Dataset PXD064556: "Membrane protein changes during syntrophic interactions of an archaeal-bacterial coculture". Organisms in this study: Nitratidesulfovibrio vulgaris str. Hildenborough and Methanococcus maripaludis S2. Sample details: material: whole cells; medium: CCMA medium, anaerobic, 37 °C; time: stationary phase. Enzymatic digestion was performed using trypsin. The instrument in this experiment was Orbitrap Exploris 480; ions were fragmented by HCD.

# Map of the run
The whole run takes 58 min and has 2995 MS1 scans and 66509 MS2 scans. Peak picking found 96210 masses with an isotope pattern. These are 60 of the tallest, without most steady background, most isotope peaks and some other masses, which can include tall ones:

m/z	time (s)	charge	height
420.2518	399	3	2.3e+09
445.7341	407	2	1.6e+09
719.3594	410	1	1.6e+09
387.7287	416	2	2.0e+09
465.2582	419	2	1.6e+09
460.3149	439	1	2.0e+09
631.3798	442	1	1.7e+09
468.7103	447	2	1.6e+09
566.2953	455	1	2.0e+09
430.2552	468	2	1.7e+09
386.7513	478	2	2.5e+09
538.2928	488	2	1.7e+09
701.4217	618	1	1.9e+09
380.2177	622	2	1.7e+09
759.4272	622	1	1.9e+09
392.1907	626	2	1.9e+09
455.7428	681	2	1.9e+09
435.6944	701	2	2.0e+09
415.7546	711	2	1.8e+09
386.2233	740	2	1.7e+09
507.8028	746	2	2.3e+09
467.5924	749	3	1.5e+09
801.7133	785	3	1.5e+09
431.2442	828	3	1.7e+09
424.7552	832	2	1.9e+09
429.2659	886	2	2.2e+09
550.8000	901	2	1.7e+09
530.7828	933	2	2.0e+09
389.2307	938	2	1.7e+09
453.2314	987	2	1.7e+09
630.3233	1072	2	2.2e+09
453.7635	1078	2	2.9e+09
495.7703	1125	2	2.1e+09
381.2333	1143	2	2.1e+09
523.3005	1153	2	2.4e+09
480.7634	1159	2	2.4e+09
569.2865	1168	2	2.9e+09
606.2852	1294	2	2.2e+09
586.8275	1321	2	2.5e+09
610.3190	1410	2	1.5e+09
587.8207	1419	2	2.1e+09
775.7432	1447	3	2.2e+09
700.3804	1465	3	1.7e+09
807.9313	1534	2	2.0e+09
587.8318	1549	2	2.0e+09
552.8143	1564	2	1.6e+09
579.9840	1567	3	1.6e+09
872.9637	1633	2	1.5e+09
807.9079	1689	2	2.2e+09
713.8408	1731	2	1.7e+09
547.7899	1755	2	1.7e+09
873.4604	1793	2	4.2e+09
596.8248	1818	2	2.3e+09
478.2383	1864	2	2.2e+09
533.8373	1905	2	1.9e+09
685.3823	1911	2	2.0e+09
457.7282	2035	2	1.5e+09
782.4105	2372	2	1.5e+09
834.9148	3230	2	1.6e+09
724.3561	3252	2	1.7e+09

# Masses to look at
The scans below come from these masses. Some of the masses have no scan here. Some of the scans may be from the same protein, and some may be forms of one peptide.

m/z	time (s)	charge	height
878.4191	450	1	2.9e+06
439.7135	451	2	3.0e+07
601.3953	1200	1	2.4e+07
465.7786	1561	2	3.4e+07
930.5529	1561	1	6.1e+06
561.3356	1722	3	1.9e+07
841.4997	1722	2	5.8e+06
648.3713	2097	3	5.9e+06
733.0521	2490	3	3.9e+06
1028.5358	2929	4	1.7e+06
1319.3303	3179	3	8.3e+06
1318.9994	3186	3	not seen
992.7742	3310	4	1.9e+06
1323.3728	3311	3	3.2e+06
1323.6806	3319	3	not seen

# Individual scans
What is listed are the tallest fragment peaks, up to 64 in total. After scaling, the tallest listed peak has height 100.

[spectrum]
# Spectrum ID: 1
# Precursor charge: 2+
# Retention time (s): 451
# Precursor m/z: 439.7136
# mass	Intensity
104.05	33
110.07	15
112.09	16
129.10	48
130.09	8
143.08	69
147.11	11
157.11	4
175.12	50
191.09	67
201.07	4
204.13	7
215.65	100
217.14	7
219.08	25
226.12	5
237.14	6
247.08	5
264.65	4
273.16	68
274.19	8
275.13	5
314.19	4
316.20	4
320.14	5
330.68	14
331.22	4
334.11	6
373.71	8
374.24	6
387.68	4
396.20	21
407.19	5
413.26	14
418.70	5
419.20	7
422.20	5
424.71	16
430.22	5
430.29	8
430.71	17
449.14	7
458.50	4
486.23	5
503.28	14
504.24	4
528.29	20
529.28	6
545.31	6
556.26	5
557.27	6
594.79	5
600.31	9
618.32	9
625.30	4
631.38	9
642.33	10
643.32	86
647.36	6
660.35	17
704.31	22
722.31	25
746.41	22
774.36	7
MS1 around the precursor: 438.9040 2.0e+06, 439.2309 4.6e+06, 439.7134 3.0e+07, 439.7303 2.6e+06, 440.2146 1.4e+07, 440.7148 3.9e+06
Interpretation: SMDDVRR (0.99)
Source protein: Carbamoyl phosphate synthase large chain (carB, Q72FQ1, Nitratidesulfovibrio vulgaris)
Peaks accounted for:
y5-17	643.32
y4^2	273.16
a2	191.09
y1	175.12
imm M	104.05
b2	219.08
b6	704.31
y6^2	396.20
y4-17	528.29
p-18^2	430.71
y5	660.35
imm R-17	112.09
y3-17	413.26
y5^2	330.68
y5-18	642.33
y3	430.29
y6-17	774.36
b4	449.14
y4	545.31
b3	334.11
MD internal	247.08
DDVR internal	486.23
y2-17	314.19
y2	331.22
y4-17^2	264.65
b2-18	201.07
y1-18	157.11

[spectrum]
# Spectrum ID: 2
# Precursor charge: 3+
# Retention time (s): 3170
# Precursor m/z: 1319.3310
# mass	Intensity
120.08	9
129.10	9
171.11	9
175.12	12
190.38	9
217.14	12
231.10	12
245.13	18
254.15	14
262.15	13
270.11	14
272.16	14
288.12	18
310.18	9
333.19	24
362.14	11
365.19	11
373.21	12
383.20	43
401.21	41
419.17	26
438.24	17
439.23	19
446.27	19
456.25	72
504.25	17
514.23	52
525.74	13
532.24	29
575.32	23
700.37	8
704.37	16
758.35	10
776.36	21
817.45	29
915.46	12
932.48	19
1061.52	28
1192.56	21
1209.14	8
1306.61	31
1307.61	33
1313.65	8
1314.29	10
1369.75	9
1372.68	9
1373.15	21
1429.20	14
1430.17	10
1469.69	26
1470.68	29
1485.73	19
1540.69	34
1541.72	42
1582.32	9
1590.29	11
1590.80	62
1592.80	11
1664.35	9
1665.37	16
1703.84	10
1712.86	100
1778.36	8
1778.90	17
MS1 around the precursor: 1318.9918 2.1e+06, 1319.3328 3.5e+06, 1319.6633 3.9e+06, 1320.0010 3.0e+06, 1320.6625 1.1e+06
Interpretation: none found

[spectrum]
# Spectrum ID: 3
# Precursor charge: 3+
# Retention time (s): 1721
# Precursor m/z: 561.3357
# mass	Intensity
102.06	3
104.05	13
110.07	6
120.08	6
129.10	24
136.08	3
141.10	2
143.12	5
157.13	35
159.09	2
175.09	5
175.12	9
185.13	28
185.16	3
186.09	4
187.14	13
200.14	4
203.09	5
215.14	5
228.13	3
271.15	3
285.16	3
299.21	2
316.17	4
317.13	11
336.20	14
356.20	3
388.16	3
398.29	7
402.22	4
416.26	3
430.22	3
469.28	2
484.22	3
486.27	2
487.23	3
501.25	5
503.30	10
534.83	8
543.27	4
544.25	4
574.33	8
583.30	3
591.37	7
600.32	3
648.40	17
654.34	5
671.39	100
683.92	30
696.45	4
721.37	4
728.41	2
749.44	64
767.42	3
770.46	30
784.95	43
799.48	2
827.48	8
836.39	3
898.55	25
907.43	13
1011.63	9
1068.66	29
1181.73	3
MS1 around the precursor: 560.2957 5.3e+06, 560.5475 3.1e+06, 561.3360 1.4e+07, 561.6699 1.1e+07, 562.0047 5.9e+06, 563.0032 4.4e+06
Interpretation: LAMANIGLKVPASGIAR (0.99)
Source protein: Carbamoyl phosphate synthase large chain (carB, Q72FQ1, Nitratidesulfovibrio vulgaris)
Peaks accounted for:
y7	671.39
y15^2	749.44
y16^2	784.95
a2	157.13
y8	770.46
y14^2	683.92
y11	1068.66
b2	185.13
y9	898.55
y13^2	648.40
y7^2	336.20
imm M	104.05
MAN internal	317.13
y5	503.30
y1	175.12
y10	1011.63
y6	574.33
y11^2	534.83
y12^2	591.37
AM internal	203.09
AM-28 internal	175.09
b5	501.25
AN internal	186.09
b3	316.17
NI-28 internal	200.14
NI internal	228.13
AMAN internal	388.16
NIG internal	285.16
ANIG internal	356.20
b8-17	767.42
y4	416.26
y12	1181.73
b5-17	484.22
MANI internal	430.22
GLK internal	299.21
y5-17	486.27

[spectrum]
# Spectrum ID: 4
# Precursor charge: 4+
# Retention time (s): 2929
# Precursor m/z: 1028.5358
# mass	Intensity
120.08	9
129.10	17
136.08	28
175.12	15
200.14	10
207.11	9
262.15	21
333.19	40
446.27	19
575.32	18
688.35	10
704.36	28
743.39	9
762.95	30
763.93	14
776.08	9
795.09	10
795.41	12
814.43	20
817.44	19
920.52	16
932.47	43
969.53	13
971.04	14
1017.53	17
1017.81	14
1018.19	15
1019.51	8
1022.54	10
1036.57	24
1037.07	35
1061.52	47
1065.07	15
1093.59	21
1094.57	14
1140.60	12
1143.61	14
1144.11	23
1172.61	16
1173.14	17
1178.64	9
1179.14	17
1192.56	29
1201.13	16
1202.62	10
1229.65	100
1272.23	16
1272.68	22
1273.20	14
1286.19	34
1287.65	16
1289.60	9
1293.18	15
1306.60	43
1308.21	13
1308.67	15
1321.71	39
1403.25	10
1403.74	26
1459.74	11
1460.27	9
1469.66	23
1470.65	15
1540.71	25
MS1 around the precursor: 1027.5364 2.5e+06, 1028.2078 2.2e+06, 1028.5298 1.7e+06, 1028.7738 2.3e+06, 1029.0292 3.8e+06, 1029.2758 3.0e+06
Interpretation: RLGTEMPFPLIIRPAFTMGGTGGGIAYNMEDLEEIASR (0.90)
Source protein: Carbamoyl phosphate synthase large chain (carB, Q72FQ1, Nitratidesulfovibrio vulgaris)
Peaks accounted for:
b24^2	1229.65
y9	1061.52
y11	1306.60
b8	932.47
y3	333.19
b26^2	1321.71
b18^2 13C	1037.07
b25^2	1286.19
b13^2	762.95
y10	1192.56
imm Y	136.08
y6	704.36
b27^2 13C	1403.74
y13	1540.71
b18^2	1036.57
b21^2	1144.11
y12	1469.66
y2	262.15
b20^2	1093.59
y7	817.44
y4	446.27
y5	575.32
b29^3	1017.53
b16^2	920.52
b22^2	1172.61
b23^2	1201.13
y1	175.12
b19^2	1065.07
b17^2	971.04
b27^2	1403.25
b6	688.35
imm F	120.08
b28^2	1460.27

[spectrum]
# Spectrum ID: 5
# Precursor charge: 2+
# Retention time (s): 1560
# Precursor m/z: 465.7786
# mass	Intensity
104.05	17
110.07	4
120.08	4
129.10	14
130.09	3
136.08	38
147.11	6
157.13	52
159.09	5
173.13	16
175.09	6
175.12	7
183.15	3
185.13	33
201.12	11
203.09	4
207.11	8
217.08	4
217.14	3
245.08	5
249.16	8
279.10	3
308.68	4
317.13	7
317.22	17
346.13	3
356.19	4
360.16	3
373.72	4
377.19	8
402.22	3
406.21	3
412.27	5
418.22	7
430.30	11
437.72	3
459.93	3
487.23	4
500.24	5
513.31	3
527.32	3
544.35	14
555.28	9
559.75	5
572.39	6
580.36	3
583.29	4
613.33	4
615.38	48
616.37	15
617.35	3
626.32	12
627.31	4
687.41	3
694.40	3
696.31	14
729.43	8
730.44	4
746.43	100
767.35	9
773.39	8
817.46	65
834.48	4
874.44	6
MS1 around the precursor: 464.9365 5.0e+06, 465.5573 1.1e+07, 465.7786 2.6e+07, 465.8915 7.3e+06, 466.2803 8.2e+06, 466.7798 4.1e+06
Compared with scan 3, this peptide measures about 751.44 Da lighter. Recurring here: that scan's b2. Shifted by that mass, divided by the ion's charge: that scan's y11 to 317.22 (y3 here), y15^2 to 373.72 (y7^2 here).
Interpretation: LAMANIGLK (0.99)
Source protein: Carbamoyl phosphate synthase large chain (carB, Q72FQ1, Nitratidesulfovibrio vulgaris)
Peaks accounted for:
y7	746.43
y8	817.46
a2	157.13
y6	615.38
b2	185.13
imm M	104.05
y3	317.22
y5	544.35
y1-18	129.10
y4	430.30
MAN internal	317.13
AM-28 internal	175.09
y1	147.11
AM internal	203.09
ANIG internal	356.19
y7^2	373.72
y5-17	527.32
y1-17	130.09
Likely interfering peptide: LYDETFAHGWR (3+), giving y1 175.12, y3 418.22, y4 555.28, y5 626.32, y6 773.39, y7 874.44

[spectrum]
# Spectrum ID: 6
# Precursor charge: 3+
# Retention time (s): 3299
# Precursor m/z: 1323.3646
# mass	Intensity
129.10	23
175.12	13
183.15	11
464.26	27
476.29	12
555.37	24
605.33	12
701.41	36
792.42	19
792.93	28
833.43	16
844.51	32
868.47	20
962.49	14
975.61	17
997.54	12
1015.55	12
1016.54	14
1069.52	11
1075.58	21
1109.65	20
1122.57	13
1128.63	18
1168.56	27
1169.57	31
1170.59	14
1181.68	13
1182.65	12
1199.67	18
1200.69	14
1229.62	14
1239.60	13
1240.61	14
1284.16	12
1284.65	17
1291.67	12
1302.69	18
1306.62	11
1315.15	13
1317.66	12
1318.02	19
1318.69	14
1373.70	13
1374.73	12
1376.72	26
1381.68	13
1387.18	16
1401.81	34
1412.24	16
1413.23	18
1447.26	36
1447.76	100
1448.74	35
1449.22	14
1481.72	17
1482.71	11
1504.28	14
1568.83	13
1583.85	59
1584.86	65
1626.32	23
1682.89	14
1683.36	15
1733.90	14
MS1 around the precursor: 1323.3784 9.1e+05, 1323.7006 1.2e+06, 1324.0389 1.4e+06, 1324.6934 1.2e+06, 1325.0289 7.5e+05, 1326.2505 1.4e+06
Interpretation: LAVGYTLDEIPNDITRETMASFEPTIDYVVTKIPR (0.60)
Source protein: Carbamoyl phosphate synthase large chain (carB, Q72FQ1, Nitratidesulfovibrio vulgaris), if the peptide is right
Peaks accounted for:
y25^2 13C	1447.76
y12^2	701.41
y25^2	1447.26
y12	1401.81
b10	1075.58
y8	975.61
b8	833.43
b9	962.49
y1	175.12
p-17^3	1317.66
y22^2	1284.16
b6	605.33

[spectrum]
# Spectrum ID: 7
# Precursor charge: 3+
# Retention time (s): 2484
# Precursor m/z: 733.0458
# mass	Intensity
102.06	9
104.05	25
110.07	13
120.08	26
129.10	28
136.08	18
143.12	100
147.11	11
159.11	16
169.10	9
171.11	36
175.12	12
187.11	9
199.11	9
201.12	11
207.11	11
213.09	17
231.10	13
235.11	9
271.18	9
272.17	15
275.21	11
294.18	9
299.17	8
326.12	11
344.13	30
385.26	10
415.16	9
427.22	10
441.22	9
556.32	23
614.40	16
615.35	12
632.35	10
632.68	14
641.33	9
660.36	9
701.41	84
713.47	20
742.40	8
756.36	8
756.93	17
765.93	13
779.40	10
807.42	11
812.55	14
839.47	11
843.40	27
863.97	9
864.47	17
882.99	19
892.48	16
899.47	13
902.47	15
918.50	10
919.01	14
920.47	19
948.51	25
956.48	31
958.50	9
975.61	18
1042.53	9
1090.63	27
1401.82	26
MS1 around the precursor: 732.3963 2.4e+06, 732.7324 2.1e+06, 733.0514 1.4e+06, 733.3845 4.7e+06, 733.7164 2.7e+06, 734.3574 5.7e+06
Interpretation: ETMASFEPTIDYVVTKIPR (0.99)
Source protein: Carbamoyl phosphate synthase large chain (carB, Q72FQ1, Nitratidesulfovibrio vulgaris)
Peaks accounted for:
y12^2	701.41
PT-28 internal	171.11
b3-18	344.13
y9	1090.63
y12	1401.82
imm F	120.08
imm M	104.05
y6	713.47
y15^2	882.99
y8	975.61
imm Y	136.08
b2-18	213.09
y13-18^2	756.93
y5	614.40
y2	272.17
y16^2 13C	919.01
y13^2	765.93
b2	231.10
y1	175.12
SF-28 internal	207.11
VT internal	201.12
y14^2	839.47
y16^2	918.50
y3	385.26
PTID internal	427.22
b4-18	415.16
PT internal	199.11
a1	102.06
SF internal	235.11

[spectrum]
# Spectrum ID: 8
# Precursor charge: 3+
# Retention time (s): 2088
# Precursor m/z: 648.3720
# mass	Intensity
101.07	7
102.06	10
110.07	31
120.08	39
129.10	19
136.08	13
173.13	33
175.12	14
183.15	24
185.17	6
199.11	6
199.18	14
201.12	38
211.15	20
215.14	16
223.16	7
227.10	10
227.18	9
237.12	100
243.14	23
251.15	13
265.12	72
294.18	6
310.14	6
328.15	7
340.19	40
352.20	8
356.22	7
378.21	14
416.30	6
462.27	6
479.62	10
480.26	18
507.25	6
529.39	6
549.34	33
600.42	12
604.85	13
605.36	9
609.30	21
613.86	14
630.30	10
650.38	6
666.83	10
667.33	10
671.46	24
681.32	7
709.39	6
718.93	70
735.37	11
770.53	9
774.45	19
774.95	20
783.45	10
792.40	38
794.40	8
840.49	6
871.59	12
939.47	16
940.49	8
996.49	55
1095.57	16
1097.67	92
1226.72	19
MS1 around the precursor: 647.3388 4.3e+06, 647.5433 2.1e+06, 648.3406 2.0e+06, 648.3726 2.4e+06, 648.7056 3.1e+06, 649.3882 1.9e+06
Interpretation: TYIEPIEPETVAAIIRK (0.99)
Source protein: Carbamoyl phosphate synthase large chain (carB, Q72FQ1, Nitratidesulfovibrio vulgaris)
Peaks accounted for:
a2	237.12
y10	1097.67
b2	265.12
y13^2	718.93
IEP internal	340.19
TV internal	201.12
TV-28 internal	173.13
y10^2	549.34
y6	671.46
PI-28 internal	183.15
IE internal	243.14
y14-17^2	774.95
PI internal	211.15
y14-18^2	774.45
y1-18	129.10
y11	1226.72
IE-28 internal	215.14
II-28 internal	199.18
y11^2	613.86
b3	378.21
y11-18^2	604.85
imm Y	136.08
y5	600.42
PIEPET internal	667.33
y14^2	783.45
imm E	102.06
EP internal	227.10
y7	770.53
II internal	227.18
PET internal	328.15
b4	507.25
EP-28 internal	199.11
y3	416.30
PET-18 internal	310.14
y4	529.39

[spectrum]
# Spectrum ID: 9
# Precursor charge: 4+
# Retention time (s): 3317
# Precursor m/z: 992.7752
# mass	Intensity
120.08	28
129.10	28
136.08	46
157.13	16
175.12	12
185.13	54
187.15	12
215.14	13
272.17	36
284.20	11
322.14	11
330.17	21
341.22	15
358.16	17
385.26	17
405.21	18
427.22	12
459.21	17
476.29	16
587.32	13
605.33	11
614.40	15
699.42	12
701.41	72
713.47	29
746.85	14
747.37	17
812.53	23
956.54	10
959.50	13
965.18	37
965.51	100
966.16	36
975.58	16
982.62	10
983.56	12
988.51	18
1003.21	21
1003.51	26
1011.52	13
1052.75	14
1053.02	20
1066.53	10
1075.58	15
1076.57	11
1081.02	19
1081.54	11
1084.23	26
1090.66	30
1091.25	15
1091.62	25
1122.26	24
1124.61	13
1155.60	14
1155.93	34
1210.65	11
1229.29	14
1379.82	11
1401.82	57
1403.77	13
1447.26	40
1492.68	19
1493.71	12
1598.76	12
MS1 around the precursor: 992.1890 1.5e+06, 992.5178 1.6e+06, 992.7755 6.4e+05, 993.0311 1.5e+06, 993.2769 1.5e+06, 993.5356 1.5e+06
Relative to scan 7, this peptide measures about 1770.96 Da heavier. Recurring here: scan 7's y1, y2, y3, y5, y6, y12 and y12^2.
Interpretation: LAVGYTLDEIPNDITRETMASFEPTIDYVVTKIPR (0.90)
Source protein: Carbamoyl phosphate synthase large chain (carB, Q72FQ1, Nitratidesulfovibrio vulgaris)
Peaks accounted for:
y25^3 13C	965.51
y12^2	701.41
y12	1401.82
b2	185.13
imm Y	136.08
y25^2	1447.26
y25^3	965.18
y2	272.17
y30^3 13C	1155.93
y6	713.47
imm F	120.08
y28^3	1084.23
y7	812.53
TLD internal	330.17
p-17^4	988.51
y3	385.26
TLDE internal	459.21
LDE internal	358.16
a2	157.13
b4	341.22
y5	614.40
b10	1075.58
y30^3	1155.60
TL internal	215.14
b6-18	587.32
y1	175.12
PTID internal	427.22
TL-28 internal	187.15
b6	605.33
GYT internal	322.14
b3	284.20

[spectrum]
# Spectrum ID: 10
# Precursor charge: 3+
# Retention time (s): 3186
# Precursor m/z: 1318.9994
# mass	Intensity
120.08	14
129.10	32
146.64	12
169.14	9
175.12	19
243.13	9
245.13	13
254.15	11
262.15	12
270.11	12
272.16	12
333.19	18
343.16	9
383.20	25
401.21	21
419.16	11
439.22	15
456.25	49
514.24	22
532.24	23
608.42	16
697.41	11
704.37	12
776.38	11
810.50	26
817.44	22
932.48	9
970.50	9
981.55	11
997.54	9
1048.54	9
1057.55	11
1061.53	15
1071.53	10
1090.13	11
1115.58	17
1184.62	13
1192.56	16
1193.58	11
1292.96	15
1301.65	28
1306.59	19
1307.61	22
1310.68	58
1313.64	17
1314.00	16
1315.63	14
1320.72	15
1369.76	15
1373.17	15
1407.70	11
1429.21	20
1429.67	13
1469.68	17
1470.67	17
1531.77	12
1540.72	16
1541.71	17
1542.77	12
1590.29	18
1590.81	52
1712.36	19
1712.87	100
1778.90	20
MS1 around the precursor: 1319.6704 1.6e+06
Against scan 4, this peptide measures about 156.14 Da lighter. Recurring here: scan 4's y3, y6, y7, y9, y10, y11, y12 and y13.
Interpretation: LGTEMPFPLIIRPAFTMGGTGGGIAYNMEDLEEIASR (0.90)
Source protein: Carbamoyl phosphate synthase large chain (carB, Q72FQ1, Nitratidesulfovibrio vulgaris)
Peaks accounted for:
y30^2 13C	1590.81
b4-18	383.20
b5	532.24
b5-18	514.24
y7	817.44
b4	401.21
y11	1306.59
y1	175.12
y32^2	1712.36
y30^2	1590.29
y3	333.19
y12 13C	1470.67
y12	1469.68
y10	1192.56
y13	1540.72
y9	1061.53
b27-18^2	1373.17
imm F	120.08
y2-17	245.13
y6	704.37
b3	272.16
y2	262.15
b20-17^2	1057.55
GTEM internal	419.16
b7	776.38
b3-18	254.15
y8	932.48

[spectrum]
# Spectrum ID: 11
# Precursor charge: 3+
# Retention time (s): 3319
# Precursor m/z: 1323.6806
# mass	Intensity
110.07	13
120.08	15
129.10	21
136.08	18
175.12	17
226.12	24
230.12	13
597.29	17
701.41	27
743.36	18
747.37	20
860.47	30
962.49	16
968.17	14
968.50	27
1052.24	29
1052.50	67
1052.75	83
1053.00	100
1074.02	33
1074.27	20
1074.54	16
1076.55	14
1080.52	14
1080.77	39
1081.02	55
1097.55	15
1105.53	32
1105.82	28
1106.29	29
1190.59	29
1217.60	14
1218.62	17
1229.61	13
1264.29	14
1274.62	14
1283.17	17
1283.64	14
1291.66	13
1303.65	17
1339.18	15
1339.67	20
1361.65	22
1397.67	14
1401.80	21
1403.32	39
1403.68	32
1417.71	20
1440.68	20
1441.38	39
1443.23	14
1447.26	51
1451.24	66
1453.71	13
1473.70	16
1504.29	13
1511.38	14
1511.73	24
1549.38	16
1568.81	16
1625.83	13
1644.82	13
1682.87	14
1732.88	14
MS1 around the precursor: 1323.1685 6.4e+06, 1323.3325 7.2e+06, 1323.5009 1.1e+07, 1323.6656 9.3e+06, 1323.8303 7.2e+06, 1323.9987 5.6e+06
Interpretation: unidentified

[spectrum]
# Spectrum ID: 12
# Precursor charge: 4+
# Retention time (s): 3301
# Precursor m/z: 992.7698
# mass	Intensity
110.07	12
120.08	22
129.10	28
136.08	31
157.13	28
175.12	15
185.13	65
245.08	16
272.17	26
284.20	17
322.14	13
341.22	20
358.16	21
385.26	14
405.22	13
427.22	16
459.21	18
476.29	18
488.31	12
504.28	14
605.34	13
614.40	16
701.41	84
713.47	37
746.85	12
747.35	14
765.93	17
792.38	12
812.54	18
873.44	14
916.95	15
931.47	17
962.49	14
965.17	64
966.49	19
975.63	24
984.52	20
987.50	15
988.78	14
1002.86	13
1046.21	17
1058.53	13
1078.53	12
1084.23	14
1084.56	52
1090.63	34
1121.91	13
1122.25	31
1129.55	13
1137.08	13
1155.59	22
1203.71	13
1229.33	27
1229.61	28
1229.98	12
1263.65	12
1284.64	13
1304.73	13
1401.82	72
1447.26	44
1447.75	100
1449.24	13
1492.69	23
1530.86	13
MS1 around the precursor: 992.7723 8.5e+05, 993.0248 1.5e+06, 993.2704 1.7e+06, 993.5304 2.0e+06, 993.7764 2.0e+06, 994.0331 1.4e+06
Same precursor as scan 9 and at about the same time. Recurring here: that scan's y6, y7, y12, y12^2, y25^2, y25^3, y28^3 and y30^3.
Interpretation: LAVGYTLDEIPNDITRETMASFEPTIDYVVTKIPR (0.99)
Source protein: Carbamoyl phosphate synthase large chain (carB, Q72FQ1, Nitratidesulfovibrio vulgaris)
Peaks accounted for:
y25^2 13C	1447.75
y12^2	701.41
y12	1401.82
b2	185.13
y25^3	965.17
y28^3 13C	1084.56
y25^2	1447.26
y6	713.47
y9	1090.63
y29^3 13C	1122.25
imm Y	136.08
a2	157.13
y2	272.17
imm F	120.08
y30^3	1155.59
LDE internal	358.16
b4	341.22
TLDE internal	459.21
y7	812.54
a5	476.29
b3	284.20
y13^2	765.93
y5	614.40
PTID internal	427.22
DE internal	245.08
y1	175.12
y28^3	1084.23
b9	962.49
b5	504.28
y3	385.26
b21-18^2	1137.08
b6	605.34
y29^3	1121.91
GYT internal	322.14
y13	1530.86
b19-17^2	1058.53
y26^3	1002.86
y10	1203.71
y8^2	488.31

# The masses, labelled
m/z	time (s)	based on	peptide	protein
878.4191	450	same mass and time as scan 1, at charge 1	SMDDVRR	carB
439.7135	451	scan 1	SMDDVRR	carB
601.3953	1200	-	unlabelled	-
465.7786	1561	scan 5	LAMANIGLK	carB
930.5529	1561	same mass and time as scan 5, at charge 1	LAMANIGLK	carB
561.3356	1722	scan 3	LAMANIGLKVPASGIAR	carB
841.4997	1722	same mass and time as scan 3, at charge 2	LAMANIGLKVPASGIAR	carB
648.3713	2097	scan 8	TYIEPIEPETVAAIIRK	carB
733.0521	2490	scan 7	ETMASFEPTIDYVVTKIPR	carB
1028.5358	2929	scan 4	RLGTEMPFPLIIRPAFTMGGTGGGIAYNMEDLEEIASR	carB
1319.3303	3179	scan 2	unlabelled	-
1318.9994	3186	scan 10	LGTEMPFPLIIRPAFTMGGTGGGIAYNMEDLEEIASR	carB
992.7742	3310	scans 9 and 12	LAVGYTLDEIPNDITRETMASFEPTIDYVVTKIPR	carB
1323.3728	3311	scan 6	LAVGYTLDEIPNDITRETMASFEPTIDYVVTKIPR (uncertain)	carB, if the peptide is right
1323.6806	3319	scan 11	unlabelled	-

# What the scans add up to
- Scans 1, 3, 4, 5, 7, 8, 9, 10 and 12: 8 peptides of Carbamoyl phosphate synthase large chain (carB, Q72FQ1, Nitratidesulfovibrio vulgaris). These scans cover residues 64-80, 134-194 and 326-360 of its 1077 residues. Scan 6 may belong here too.